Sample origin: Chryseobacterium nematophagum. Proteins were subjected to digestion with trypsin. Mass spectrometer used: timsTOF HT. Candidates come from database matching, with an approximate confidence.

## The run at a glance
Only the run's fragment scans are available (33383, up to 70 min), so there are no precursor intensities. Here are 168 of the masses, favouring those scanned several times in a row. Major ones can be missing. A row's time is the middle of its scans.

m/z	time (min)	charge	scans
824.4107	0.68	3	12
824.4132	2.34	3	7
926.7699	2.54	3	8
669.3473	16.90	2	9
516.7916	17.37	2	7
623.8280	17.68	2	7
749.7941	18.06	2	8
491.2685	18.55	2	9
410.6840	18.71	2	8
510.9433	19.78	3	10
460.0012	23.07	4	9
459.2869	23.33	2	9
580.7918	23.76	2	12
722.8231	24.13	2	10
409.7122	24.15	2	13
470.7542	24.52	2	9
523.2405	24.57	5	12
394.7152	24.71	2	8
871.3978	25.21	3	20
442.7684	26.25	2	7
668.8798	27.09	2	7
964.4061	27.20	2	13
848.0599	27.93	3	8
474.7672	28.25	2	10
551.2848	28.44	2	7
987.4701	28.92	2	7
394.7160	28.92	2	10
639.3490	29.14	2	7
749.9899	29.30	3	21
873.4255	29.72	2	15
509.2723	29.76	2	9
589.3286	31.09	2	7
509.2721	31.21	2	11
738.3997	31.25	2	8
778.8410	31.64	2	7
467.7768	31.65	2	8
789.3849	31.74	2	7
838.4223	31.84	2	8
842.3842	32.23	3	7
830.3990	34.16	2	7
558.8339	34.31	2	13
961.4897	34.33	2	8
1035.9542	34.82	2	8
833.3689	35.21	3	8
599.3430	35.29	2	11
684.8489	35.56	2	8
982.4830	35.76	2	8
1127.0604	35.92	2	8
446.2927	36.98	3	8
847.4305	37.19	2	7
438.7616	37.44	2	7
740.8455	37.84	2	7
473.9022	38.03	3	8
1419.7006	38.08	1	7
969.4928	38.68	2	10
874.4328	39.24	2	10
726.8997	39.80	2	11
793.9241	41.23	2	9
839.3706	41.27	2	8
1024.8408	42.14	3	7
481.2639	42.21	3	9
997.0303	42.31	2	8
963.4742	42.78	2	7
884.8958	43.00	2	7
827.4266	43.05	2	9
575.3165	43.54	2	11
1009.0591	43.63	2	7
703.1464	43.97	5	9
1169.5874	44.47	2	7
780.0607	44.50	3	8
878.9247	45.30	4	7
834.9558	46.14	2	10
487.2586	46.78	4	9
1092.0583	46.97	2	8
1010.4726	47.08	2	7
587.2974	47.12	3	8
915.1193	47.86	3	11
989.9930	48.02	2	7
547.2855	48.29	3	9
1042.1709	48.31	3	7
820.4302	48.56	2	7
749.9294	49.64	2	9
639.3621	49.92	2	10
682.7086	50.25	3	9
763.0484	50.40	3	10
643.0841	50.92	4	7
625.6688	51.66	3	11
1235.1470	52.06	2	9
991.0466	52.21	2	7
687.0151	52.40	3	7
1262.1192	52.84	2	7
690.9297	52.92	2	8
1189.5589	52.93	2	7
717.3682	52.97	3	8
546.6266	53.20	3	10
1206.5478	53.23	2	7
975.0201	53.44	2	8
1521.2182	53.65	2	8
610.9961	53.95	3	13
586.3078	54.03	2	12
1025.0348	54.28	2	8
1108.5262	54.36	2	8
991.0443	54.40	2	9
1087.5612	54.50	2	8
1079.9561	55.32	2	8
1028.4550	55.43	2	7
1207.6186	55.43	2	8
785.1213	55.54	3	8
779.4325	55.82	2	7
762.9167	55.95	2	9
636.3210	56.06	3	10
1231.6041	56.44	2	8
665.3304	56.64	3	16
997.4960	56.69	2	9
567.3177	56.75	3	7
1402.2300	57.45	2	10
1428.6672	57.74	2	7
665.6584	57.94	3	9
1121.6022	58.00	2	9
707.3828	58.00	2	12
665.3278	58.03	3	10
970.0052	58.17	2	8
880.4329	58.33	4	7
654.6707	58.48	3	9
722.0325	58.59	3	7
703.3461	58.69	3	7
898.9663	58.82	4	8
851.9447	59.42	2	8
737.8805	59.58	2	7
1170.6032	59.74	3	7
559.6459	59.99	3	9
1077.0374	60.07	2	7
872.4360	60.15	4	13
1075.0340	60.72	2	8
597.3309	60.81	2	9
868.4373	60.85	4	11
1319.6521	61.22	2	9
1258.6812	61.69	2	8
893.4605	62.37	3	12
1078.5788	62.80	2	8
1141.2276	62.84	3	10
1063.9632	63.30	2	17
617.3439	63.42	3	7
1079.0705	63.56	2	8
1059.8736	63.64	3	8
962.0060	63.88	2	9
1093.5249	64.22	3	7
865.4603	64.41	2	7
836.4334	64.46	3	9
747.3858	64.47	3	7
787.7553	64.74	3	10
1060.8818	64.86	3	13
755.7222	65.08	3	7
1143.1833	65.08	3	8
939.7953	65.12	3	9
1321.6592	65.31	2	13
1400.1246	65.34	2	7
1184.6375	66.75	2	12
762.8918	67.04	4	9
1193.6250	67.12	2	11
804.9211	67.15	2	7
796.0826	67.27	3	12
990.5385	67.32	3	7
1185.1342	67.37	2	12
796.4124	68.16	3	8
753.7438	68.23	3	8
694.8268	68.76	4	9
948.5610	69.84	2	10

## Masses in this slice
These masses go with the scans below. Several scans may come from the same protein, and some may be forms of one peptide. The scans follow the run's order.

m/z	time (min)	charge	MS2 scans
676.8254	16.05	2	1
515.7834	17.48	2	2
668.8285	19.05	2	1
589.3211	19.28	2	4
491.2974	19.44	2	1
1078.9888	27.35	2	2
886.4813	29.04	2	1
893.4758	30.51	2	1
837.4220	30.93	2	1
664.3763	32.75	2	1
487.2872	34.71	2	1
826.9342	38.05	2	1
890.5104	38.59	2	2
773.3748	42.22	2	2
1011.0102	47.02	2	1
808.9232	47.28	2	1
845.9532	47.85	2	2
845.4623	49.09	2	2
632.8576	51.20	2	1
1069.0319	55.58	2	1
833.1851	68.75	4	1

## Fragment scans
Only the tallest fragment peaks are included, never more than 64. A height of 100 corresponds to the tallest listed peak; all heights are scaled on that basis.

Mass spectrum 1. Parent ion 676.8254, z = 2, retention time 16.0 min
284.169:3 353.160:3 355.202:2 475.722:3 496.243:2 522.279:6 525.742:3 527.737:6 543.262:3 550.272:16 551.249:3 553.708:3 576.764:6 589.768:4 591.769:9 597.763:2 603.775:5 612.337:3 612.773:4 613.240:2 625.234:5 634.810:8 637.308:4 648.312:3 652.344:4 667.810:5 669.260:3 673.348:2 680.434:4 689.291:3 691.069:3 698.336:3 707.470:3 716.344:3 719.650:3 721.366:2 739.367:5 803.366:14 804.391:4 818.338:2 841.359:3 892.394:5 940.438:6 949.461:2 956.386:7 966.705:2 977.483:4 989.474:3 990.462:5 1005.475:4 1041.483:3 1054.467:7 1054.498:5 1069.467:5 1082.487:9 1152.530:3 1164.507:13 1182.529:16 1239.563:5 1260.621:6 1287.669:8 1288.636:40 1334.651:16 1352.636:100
Ion assignments: y2 +HK (284.169) | y6 (716.344) | y7 +S (803.366) | y8 +H (940.438) | y10 +GG (1054.467) | y10++ (527.737) | y11 +Q (1182.529) | y11++ (591.769) | y12++ +L (648.312) | b6 (550.272) | b7 +S (637.308) | b9 +GM(ox) (841.359) | b10 +D (956.386) | b11 +I (1069.467) | b12++ +H (603.775) | y6-CH4SO (652.344) | y6-H2O (698.336) | y7-CH4SO (739.367) | y11-H2O (1164.507) | b10-CH4SO (892.394) | b11-CH4SO (1005.475) | a6 (522.279) | a11 (1041.483) | prec-H2O++ (667.810) | prec (1352.636)
Shortlist:
1) GLQGGHSGM(ox)DIHK - near certain

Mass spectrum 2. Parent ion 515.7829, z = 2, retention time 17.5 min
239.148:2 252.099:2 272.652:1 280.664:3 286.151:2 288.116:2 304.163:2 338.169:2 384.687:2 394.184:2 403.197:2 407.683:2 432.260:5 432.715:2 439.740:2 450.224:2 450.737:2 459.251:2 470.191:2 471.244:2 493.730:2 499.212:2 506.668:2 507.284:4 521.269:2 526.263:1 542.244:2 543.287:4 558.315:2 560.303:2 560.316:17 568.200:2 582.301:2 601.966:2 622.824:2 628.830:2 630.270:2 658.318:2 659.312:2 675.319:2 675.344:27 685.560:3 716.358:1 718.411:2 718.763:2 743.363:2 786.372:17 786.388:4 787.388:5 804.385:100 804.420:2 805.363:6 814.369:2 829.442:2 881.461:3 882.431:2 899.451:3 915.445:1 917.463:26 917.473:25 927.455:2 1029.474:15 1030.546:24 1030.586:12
Ion assignments: y2 +ER (304.163) | y3 +K (432.260) | y4 +Q (560.316) | y4++ (280.664) | y5 +D (675.344) | y5++ (338.169) | y6 +E (804.385) | y7 +L (917.473) | b4 (471.244) | y2-H2O (286.151) | y4-NH3 (543.287) | y5-NH3 (658.318) | y6-H2O (786.372) | y6-NH3++ (394.184) | y7-H2O (899.451)
Shortlist:
1) LLEDQKER - near certain

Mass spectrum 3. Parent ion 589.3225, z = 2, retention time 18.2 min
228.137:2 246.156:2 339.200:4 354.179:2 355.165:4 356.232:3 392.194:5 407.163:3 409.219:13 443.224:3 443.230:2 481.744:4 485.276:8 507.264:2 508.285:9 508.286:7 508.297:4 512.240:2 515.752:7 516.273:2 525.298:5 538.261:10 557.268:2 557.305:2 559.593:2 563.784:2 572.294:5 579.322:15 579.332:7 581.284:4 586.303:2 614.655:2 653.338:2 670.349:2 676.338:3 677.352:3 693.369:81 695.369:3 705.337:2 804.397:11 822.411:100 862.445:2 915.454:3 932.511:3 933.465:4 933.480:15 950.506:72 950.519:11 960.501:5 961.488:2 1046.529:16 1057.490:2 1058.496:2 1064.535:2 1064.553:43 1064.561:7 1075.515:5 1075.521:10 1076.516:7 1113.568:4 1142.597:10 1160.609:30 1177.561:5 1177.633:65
Ion assignments: y2 +AR (246.156) | y3 +Y (409.219) | y4 +V (508.286) | y5 +A (579.322) | y6 +N (693.369) | y7 +E (822.411) | y8 +K (950.506) | y9 +N (1064.553) | b2 +IN (228.137) | b3 +K (356.232) | b4 +E (485.276) | b6 +NA (670.349) | y3-NH3 (392.194) | y6-NH3 (676.338) | y7-H2O (804.397) | y8-H2O (932.511) | y8-NH3 (933.480) | y9-H2O (1046.529) | b3-NH3 (339.200) | b6-NH3 (653.338) | b8-NH3 (915.454) | prec (1177.633) | int. KENA (443.224)
Shortlist:
1) INKENAVYAR - near certain

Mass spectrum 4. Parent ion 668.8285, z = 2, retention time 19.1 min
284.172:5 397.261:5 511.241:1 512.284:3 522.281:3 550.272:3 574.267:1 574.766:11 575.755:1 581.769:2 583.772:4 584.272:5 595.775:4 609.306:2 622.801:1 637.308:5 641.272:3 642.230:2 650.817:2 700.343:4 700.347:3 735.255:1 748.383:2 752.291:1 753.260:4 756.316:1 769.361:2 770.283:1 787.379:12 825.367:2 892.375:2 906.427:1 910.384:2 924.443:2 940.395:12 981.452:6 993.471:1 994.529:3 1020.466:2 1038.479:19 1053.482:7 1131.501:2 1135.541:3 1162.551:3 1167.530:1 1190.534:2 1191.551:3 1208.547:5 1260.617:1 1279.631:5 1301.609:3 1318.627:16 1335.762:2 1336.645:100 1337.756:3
Against scan 1, the neutral mass is about 15.99 Da lighter. Recurring here: that scan's b6, b7 and y2. Shifted by that mass, divided by the ion's charge: that scan's b9 to 825.367, b10 to 940.395, b11 to 1053.482, b12++ to 595.775, y6 to 700.343.
Ion assignments: y2 +HK (284.172) | y3 +I (397.261) | y4 +D (512.284) | y6 +GM (700.343) | y7 +S (787.379) | y8 +H (924.443) | y9 +G (981.452) | y10 +G (1038.479) | y11++ +Q (583.772) | y12 +L (1279.631) | b6 (550.272) | b7 +S (637.308) | b9 +GM (825.367) | b10 +D (940.395) | b11 +I (1053.482) | b12 +H (1190.534) | b12++ (595.775) | y7-H2O (769.361) | y8-H2O (906.427) | y10-H2O (1020.466) | y11-H2O++ (574.766) | a6 (522.281) | a12 (1162.551) | prec (1336.645) | y11++ M+1 (584.272)
Shortlist:
1) GLQGGHSGMDIHK - near certain

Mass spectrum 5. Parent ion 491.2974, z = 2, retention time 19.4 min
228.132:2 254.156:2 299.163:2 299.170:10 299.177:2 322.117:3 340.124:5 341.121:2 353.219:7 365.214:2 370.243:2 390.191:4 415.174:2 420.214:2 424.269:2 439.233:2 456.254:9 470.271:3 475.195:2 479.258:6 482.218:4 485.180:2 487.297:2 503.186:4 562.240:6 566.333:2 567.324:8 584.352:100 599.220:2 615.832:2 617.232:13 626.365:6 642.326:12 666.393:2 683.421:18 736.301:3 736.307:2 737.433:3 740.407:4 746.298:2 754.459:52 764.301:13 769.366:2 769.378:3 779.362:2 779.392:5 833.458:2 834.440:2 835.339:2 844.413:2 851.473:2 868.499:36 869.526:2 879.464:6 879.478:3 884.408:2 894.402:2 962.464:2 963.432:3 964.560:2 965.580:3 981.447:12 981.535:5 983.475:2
Ion assignments: y4 (487.297) | y5 +P (584.352) | y6 +V (683.421) | y7 +A (754.459) | y8 +N (868.499) | b2 +LN (228.132) | b3 +A (299.170) | y4-NH3 (470.271) | y5-H2O (566.333) | y5-NH3 (567.324) | y6-NH3 (666.393) | y7-NH3 (737.433) | y8-NH3 (851.473) | int. AVPR (424.269)
Shortlist:
1) LNAVPRPSK - near certain
Probably co-isolated: SDHYNFAK/2 at m/z 491.23, with b3 (340.124) | y4 (479.258) | b4 (503.186) | b5 (617.232) | y5 (642.326) | b6 (764.301) | b7 (835.339)

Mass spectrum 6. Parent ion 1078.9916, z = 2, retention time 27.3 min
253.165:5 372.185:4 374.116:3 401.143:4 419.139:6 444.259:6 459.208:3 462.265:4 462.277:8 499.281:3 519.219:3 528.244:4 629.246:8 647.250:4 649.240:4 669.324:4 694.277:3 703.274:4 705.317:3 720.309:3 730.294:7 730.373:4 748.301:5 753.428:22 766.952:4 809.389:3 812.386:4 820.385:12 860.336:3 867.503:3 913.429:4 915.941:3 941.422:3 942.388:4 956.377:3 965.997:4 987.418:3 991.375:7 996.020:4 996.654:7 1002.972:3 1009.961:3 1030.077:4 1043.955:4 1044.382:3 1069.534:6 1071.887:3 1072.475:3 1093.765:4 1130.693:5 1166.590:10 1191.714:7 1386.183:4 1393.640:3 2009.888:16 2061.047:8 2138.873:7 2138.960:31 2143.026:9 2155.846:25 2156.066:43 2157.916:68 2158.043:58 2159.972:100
Ion assignments: y4 (462.277) | y6 +YK (753.428) | y9 +NSD (1069.534) | y10 +P (1166.590) | y14++ (820.385) | y16++ +SV (913.429) | b4 (419.139) | b6 +VE (647.250) | b7 +T (748.301) | b9 +EN (991.375) | y4-H2O (444.259) | b6-H2O (629.246) | b7-H2O (730.294) | a7 (720.309)
Shortlist:
1) SDESVETENPNSDYKPAFK - near certain

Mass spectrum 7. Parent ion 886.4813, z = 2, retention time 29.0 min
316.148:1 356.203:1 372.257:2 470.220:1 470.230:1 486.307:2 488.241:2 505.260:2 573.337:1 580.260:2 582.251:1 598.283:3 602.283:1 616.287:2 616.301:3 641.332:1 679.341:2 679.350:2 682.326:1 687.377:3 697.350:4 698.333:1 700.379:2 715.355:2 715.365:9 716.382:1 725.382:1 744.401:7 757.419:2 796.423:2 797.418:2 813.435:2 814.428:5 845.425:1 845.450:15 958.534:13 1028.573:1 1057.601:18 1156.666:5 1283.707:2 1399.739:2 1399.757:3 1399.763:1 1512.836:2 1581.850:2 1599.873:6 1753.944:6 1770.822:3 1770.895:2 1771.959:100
Ion assignments: y3 +PKK (372.257) | y4 +N (486.307) | y5 +S (573.337) | y6 +N (687.377) | y7 +G (744.401) | y8 +T (845.450) | y9 +I (958.534) | y10 +V (1057.601) | y11 +V (1156.666) | y13 +DQ (1399.757) | y13++ (700.379) | y14 +I (1512.836) | y15 +S (1599.873) | b5 (488.241) | b6 +Q (616.287) | b7 +V (715.365) | b8 +V (814.428) | b10 +IT (1028.573) | b16++ (813.435) | y15-H2O (1581.850) | b5-H2O (470.220) | b6-H2O (598.283) | b7-H2O (697.350) | b7-NH3 (698.333) | b8-H2O (796.423) | b8-NH3 (797.418) | prec (1771.959)
Shortlist:
1) TASIDQVVITGNSNPKK - near certain

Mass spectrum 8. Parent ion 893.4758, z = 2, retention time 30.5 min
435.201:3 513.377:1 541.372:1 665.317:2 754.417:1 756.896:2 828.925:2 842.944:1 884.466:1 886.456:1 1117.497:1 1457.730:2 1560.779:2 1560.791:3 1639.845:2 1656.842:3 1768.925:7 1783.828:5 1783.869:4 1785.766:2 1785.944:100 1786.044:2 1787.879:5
Ion assignments: y3 +C(cam)QK (435.201) | y5 +MV (665.317) | y9 (1117.497) | y12 +VLQ (1457.730) | b5 (541.372) | b14 (1639.845) | a5 (513.377) | prec-H2O++ (884.466) | prec (1785.944)
Shortlist:
1) KSIVLQSHLDMVC(cam)QK - very likely

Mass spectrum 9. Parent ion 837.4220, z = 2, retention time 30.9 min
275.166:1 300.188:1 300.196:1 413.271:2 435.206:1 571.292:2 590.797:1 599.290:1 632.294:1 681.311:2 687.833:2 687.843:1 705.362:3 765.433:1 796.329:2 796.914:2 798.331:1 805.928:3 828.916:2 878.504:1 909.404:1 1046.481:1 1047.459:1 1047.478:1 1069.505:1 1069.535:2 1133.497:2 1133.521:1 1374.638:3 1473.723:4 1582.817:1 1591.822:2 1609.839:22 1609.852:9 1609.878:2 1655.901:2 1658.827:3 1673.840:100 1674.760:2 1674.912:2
Ion assignments: y2 +QK (275.166) | y3 +C(cam) (435.206) | y5 +M(ox)V (681.311) | y6 +D (796.329) | y7 +L (909.404) | y8 +H (1046.481) | y9 +S (1133.497) | y11 +LQ (1374.638) | y11++ (687.833) | y12 +V (1473.723) | b3 +SIV (300.188) | b4 +L (413.271) | b7 +QSH (765.433) | b8 +L (878.504) | y9-CH4SO (1069.505) | prec-NH3++ (828.916) | y8 M+1 (1047.478)
Shortlist:
1) SIVLQSHLDM(ox)VC(cam)QK - very likely

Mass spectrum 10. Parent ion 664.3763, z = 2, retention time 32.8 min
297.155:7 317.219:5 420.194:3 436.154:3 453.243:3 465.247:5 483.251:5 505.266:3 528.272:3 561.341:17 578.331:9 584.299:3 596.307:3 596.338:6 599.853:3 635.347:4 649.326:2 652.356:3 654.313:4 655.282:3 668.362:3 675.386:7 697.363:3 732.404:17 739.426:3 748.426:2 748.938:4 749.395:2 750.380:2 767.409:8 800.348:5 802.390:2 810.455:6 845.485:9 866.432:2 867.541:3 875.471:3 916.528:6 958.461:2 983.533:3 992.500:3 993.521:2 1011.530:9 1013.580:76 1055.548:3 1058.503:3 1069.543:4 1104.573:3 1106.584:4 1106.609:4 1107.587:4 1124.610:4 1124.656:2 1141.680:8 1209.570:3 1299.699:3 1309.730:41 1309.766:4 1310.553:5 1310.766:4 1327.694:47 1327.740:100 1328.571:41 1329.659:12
Ion assignments: y3 +IGK (317.219) | y5 +PF (561.341) | y6 +N (675.386) | y7 +G (732.404) | y8 +I (845.485) | y9 +A (916.528) | y10 +P (1013.580) | y11 +K (1141.680) | y12++ +G (599.853) | b5 (483.251) | b6 +I (596.338) | b8 +GN (767.409) | b10 +PF (1011.530) | b11 +I (1124.610) | y11-NH3 (1124.656) | b3-H2O (297.155) | b5-H2O (465.247) | b6-H2O (578.331) | b7-H2O (635.347) | b8-H2O (749.395) | b8-NH3 (750.380) | b10-H2O (993.521) | b11-H2O (1106.609) | b11-NH3 (1107.587) | a10 (983.533) | prec (1327.740)
Shortlist:
1) EGKPAIGNPFIGK - near certain

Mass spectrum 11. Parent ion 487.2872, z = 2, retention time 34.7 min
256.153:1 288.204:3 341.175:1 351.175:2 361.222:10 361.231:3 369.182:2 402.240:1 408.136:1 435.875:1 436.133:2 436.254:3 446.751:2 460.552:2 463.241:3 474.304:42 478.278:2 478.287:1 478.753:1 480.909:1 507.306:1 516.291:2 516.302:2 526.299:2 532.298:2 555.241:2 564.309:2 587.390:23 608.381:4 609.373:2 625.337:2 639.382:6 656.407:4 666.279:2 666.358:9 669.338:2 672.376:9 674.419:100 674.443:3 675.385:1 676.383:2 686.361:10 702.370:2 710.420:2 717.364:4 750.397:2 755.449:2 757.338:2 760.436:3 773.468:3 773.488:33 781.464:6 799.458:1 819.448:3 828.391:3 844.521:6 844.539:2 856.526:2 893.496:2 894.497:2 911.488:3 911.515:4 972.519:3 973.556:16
Ion assignments: y3 +SVR (361.222) | y4 +I (474.304) | y5 +I (587.390) | y6 +S (674.419) | y7 +V (773.488) | y8 +A (844.521) | b8 (799.458) | y6-H2O (656.407) | b4-H2O (369.182) | prec-H2O++ (478.278)
Shortlist:
1) EAVSIISVR - near certain

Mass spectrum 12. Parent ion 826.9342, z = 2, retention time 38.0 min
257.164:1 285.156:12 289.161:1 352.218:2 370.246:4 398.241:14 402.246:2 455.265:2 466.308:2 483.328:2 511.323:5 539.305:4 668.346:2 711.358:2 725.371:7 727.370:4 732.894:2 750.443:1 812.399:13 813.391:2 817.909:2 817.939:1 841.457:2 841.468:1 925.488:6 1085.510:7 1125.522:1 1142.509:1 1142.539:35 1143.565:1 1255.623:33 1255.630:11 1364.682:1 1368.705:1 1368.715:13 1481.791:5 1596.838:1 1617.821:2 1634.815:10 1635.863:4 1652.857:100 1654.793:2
Ion assignments: y2 +NR (289.161) | y3 +I (402.246) | y4 +H (539.305) | y5 +E (668.346) | y6 +G (725.371) | y7 +S (812.399) | y8 +L (925.488) | y9 +C(cam) (1085.510) | y10 +G (1142.539) | y11 +I (1255.623) | y12 +I (1368.705) | y13 +L (1481.791) | b3 +GNL (285.156) | b4 +I (398.241) | b5 +I (511.323) | b8 +GC(cam)L (841.457) | b13 (1364.682) | y10-NH3 (1125.522) | y13-NH3++ (732.894) | b7-NH3 (711.358) | a3 (257.164) | a4 (370.246) | a5 (483.328) | prec (1652.857)
Shortlist:
1) GNLIIGC(cam)LSGEHINR - near certain

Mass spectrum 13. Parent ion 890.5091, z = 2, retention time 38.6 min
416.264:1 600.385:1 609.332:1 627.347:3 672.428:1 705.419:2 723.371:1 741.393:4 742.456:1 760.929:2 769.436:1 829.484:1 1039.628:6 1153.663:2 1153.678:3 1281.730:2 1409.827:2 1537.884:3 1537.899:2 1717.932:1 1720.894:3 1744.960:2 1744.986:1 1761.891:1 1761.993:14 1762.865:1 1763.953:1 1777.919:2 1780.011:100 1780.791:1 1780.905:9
Ion assignments: y3 +LQR (416.264) | y5 +AL (600.385) | y7 +AA (742.456) | y8 +S (829.484) | y10 +PI (1039.628) | y11 +N (1153.663) | y12 +Q (1281.730) | y13 +K (1409.827) | y13++ (705.419) | y14 +Q (1537.884) | y14++ (769.436) | b5 (627.347) | b6 +N (741.393) | y14-NH3++ (760.929) | b5-H2O (609.332) | b6-H2O (723.371) | prec (1780.011)
Shortlist:
1) EIQKQNPISAAALLQR - near certain

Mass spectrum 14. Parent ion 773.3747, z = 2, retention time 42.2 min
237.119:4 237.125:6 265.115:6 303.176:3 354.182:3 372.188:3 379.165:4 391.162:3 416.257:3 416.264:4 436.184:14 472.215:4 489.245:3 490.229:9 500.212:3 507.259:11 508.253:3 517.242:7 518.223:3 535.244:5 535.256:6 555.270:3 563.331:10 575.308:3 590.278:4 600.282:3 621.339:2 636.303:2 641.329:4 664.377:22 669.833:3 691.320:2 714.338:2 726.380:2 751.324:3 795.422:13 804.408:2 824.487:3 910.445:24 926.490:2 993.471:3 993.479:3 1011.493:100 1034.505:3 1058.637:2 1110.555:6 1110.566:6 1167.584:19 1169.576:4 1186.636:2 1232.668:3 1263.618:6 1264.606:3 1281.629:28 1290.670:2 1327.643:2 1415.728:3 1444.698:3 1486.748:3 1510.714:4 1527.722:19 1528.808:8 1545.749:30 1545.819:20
Ion assignments: y2 +QR (303.176) | y3 +L (416.264) | y4 +F (563.331) | y5 +T (664.377) | y6 +M (795.422) | y7 +D (910.445) | y8 +T (1011.493) | y9 +V (1110.566) | y10 +G (1167.584) | y11 +N (1281.629) | y11++ (641.329) | y12 +Y (1444.698) | b2 +TY (265.115) | b3 +N (379.165) | b4 +G (436.184) | b5 +V (535.256) | b6 +T (636.303) | b7 +D (751.324) | y8-H2O (993.479) | y11-H2O (1263.618) | y11-NH3 (1264.606) | y12-NH3++ (714.338) | b5-H2O (517.242) | b5-NH3 (518.223) | a2 (237.125) | a5 (507.259) | prec (1545.749) | int. NGVT (372.188)
Shortlist:
1) TYNGVTDMTFLQR - near certain

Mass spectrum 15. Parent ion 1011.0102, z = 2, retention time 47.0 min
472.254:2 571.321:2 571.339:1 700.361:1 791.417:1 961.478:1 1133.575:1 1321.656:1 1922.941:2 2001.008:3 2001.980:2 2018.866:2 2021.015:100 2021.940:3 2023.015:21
Ion assignments: y7 (791.417) | y11 (1133.575) | y13 +TS (1321.656) | y19++ (961.478) | b5 (472.254) | b6 +V (571.321) | b7 +E (700.361) | prec (2021.015)
Shortlist:
1) VPGFAVETSGGEVGNNLFAR - very likely

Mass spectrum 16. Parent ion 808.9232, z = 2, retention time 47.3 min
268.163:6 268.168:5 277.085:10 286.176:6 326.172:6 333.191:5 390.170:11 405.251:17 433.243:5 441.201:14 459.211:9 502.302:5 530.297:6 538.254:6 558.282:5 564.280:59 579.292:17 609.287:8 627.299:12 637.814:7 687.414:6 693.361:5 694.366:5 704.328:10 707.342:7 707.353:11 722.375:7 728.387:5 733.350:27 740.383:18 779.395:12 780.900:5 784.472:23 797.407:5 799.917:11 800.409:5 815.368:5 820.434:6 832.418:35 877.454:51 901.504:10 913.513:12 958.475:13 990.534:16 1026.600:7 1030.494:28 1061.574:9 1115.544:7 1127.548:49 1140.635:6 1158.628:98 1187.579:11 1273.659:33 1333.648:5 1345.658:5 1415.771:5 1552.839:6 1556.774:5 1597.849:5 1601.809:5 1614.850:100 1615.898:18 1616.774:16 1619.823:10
Ion assignments: y2 +WK (333.191) | y5 +QII (687.414) | y6 +P (784.472) | y7 +E (913.513) | y8 +I (1026.600) | y9 +N (1140.635) | b2 +M(ox)E (277.085) | b3 +L (390.170) | b6 +SNI (704.328) | b3-CH4SO (326.172) | b7-H2O (815.368) | prec-H2O++ (799.917) | prec-NH3++ (800.409)
Shortlist:
1) M(ox)ELSNIEPQIIWK - very likely

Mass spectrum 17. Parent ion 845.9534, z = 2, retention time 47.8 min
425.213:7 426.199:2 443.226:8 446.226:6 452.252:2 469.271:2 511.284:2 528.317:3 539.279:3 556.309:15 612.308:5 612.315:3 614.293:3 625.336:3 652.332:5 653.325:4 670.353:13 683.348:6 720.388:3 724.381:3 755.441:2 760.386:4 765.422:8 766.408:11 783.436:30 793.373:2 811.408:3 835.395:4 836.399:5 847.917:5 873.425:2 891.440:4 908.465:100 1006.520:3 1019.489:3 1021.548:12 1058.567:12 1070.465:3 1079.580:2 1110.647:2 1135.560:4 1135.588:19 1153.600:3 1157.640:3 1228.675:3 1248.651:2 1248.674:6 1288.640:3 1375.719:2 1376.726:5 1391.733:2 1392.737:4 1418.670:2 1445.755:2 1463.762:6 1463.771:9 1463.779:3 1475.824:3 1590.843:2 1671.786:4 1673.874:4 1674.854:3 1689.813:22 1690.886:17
Ion assignments: y6 (612.315) | y7 +A (683.348) | y8 +Q (811.408) | y9 +P (908.465) | y10 +I (1021.548) | y10++ (511.284) | y11 +N (1135.588) | y12 +L (1248.674) | y13 +Q (1376.726) | y14 +S (1463.762) | b4 (443.226) | b5 +L (556.309) | b6 +N (670.353) | b7 +I (783.436) | b10 +PQA (1079.580) | y9-NH3 (891.440) | y9-NH3++ (446.226) | y14-H2O (1445.755) | b4-H2O (425.213) | b4-NH3 (426.199) | b5-NH3 (539.279) | b6-NH3 (653.325) | b7-H2O (765.422) | b7-NH3 (766.408) | a5 (528.317) | a7 (755.441) | prec (1690.886)
Shortlist:
1) NISQLNIPQAGGGFFK - near certain

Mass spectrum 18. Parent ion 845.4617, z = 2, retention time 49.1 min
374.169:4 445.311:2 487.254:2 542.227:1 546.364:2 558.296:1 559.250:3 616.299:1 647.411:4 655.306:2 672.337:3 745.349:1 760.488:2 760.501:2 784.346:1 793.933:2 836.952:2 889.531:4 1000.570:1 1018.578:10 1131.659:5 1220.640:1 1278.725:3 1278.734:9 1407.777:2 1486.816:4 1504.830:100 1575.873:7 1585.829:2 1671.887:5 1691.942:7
Ion assignments: y4 (445.311) | y5 +T (546.364) | y6 +T (647.411) | y7 +I (760.488) | y8 +E (889.531) | y9 +E (1018.578) | y10 +I (1131.659) | y11 +F (1278.734) | y12 +E (1407.777) | y13 +P (1504.830) | y14 +A (1575.873) | b5 (559.250) | b6 +I (672.337) | y9-H2O (1000.570) | y13-H2O (1486.816) | b5-NH3 (542.227) | b6-NH3 (655.306) | b7-NH3 (784.346) | prec-NH3++ (836.952) | int. PEFI (487.254) | int. PEFIE (616.299)
Shortlist:
1) NAPEFIEEITTGLKK - near certain

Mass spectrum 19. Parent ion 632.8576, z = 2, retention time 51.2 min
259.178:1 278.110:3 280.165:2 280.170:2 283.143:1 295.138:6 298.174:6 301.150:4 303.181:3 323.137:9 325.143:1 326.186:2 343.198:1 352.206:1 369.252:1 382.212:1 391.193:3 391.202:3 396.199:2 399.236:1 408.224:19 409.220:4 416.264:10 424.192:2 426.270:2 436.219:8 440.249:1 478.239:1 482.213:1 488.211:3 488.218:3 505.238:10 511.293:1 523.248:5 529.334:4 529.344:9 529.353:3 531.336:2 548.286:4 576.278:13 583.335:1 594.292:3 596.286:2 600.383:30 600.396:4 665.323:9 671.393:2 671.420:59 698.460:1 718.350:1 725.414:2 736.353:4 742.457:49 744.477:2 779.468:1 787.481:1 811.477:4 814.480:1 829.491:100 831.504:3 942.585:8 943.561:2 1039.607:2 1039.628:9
Against scan 13, the neutral mass is about 515.30 Da lighter. Shared peaks include that scan's y3, y5, y7, y8 and y10.
Ion assignments: y2 +QR (303.181) | y3 +L (416.264) | y4 +L (529.344) | y5 +A (600.383) | y6 +A (671.420) | y7 +A (742.457) | y8 +S (829.491) | y9 +I (942.585) | y10 +P (1039.628) | b3 +(pyro)-QNP (323.137) | b4 +I (436.219) | b5 +S (523.248) | b6 +A (594.292) | b7 +A (665.323) | b8 +A (736.353) | y3-NH3 (399.236) | y8-H2O (811.477) | b5-H2O (505.238) | b6-H2O (576.278) | b8-H2O (718.350) | a3 (295.138) | a4 (408.224) | int. PIS-H2O (280.165) | int. PIS (298.174) | int. SAAA (301.150) | int. ISAA (343.198) | int. AALL (369.252) | int. ALLQ (426.270) | int. PISAA (440.249)
Shortlist:
1) (pyro)-QNPISAAALLQR - near certain

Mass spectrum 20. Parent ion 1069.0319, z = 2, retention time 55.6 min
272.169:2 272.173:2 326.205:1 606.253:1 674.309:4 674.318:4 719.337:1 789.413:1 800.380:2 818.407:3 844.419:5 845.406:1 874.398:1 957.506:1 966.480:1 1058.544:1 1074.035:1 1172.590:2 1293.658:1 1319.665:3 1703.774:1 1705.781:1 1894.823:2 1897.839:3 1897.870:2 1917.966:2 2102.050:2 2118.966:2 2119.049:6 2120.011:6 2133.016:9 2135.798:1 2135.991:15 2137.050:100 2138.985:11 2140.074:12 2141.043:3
Ion assignments: y2 +PR (272.173) | y6 (674.309) | y8 +GI (844.419) | y9 +I (957.506) | y10 +T (1058.544) | y11 +N (1172.590) | y12 +F (1319.665) | b7 (719.337) | b8 +V (818.407) | b12 (1293.658) | prec (2137.050)
Shortlist:
1) FAIDGTNVFNTIGITEGDPR - very likely

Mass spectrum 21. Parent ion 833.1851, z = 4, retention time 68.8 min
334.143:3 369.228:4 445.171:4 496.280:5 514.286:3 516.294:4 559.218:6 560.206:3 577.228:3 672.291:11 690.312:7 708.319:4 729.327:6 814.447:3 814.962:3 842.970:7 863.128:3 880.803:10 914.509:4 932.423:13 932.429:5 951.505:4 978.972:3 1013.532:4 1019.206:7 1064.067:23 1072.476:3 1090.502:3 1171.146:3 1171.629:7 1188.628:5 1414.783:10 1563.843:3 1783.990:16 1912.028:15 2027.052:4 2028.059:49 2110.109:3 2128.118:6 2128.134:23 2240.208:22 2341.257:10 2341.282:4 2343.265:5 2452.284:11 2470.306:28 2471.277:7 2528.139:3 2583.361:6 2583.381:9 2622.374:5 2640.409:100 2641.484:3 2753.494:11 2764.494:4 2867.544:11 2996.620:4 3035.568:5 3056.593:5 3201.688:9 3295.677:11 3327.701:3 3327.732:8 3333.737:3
Ion assignments: y9 (932.423) | y11 +KK (1188.628) | y13 +II (1414.783) | y15++ +NV (814.447) | y16++ +G (842.970) | y17 +V (1783.990) | y19 +DE (2028.059) | y20++ +V (1064.067) | y21 +L (2240.208) | y22 +T (2341.257) | y22++ (1171.146) | y23 +E (2470.306) | y24 +L (2583.381) | y25 +G (2640.409) | y25+++ (880.803) | y26 +L (2753.494) | y27 +N (2867.544) | y28 +E (2996.620) | b3 +EFG (334.143) | b5 +EN (577.228) | b6 +L (690.312) | b10 (1090.502) | y20-NH3 (2110.109) | y23-H2O (2452.284) | y25-H2O (2622.374) | y29-H2O (3035.568) | b4-H2O (445.171) | b5-H2O (559.218) | b5-NH3 (560.206) | b6-H2O (672.291) | b7-H2O (729.327) | b27-NH3 (2764.494)
Shortlist:
1) EFGENLGLETLVDEVGNVIIKKPASAGMENR - near certain

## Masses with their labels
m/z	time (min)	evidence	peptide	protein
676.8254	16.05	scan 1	GLQGGHSGM(ox)DIHK	Cytosol non-specific dipeptidase (A0A3M7L834)
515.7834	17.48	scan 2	LLEDQKER	PQQ-dependent sugar dehydrogenase (A0A3M7LF16)
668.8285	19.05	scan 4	GLQGGHSGMDIHK	Cytosol non-specific dipeptidase (A0A3M7L834)
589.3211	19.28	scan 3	INKENAVYAR	TonB-dependent receptor (A0A3M7L656)
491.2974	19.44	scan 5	LNAVPRPSK	Cytosol non-specific dipeptidase (A0A3M7L834)
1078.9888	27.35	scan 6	SDESVETENPNSDYKPAFK	PQQ-dependent sugar dehydrogenase (A0A3M7LF16)
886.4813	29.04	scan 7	TASIDQVVITGNSNPKK	TonB-dependent receptor (A0A3M7L656)
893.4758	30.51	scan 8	KSIVLQSHLDMVC(cam)QK	Cytosol non-specific dipeptidase (A0A3M7L834)
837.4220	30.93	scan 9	SIVLQSHLDM(ox)VC(cam)QK	Cytosol non-specific dipeptidase (A0A3M7L834)
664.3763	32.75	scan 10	EGKPAIGNPFIGK	PQQ-dependent sugar dehydrogenase (A0A3M7LF16)
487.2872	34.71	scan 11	EAVSIISVR	Cytosol non-specific dipeptidase (A0A3M7L834)
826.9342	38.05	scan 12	GNLIIGC(cam)LSGEHINR	PQQ-dependent sugar dehydrogenase (A0A3M7LF16)
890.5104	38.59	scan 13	EIQKQNPISAAALLQR	TonB-dependent receptor (A0A3M7L656)
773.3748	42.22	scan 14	TYNGVTDMTFLQR	TonB-dependent receptor (A0A3M7L656)
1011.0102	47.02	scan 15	VPGFAVETSGGEVGNNLFAR	TonB-dependent receptor (A0A3M7L656)
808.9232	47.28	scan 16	M(ox)ELSNIEPQIIWK	Cytosol non-specific dipeptidase (A0A3M7L834)
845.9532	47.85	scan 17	NISQLNIPQAGGGFFK	TonB-dependent receptor (A0A3M7L656)
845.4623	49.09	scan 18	NAPEFIEEITTGLKK	Cytosol non-specific dipeptidase (A0A3M7L834)
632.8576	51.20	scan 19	(pyro)-QNPISAAALLQR	TonB-dependent receptor (A0A3M7L656)
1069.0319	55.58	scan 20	FAIDGTNVFNTIGITEGDPR	TonB-dependent receptor (A0A3M7L656)
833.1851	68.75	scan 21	EFGENLGLETLVDEVGNVIIKKPASAGMENR	Cytosol non-specific dipeptidase (A0A3M7L834)

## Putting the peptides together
- Scans 1, 4, 5, 8, 9, 11, 16, 18 and 21: 8 peptides of Cytosol non-specific dipeptidase (D1632_15225, A0A3M7L834). These scans cover residues 1-13, 18-26, 37-82, 207-219 and 258-281 of its 481 residues.
- Scans 2, 6, 10 and 12: 4 peptides of PQQ-dependent sugar dehydrogenase (D1632_01500, A0A3M7LF16). These scans cover residues 32-50, 229-241, 343-357 and 371-378 of its 405 residues.
- Scans 3, 7, 13, 14, 15, 17, 19 and 20: 8 peptides of TonB-dependent receptor (D1632_16380, A0A3M7L656). These scans cover residues 32-48, 63-98, 285-300, 461-473, 570-579 and 762-781 of its 809 residues.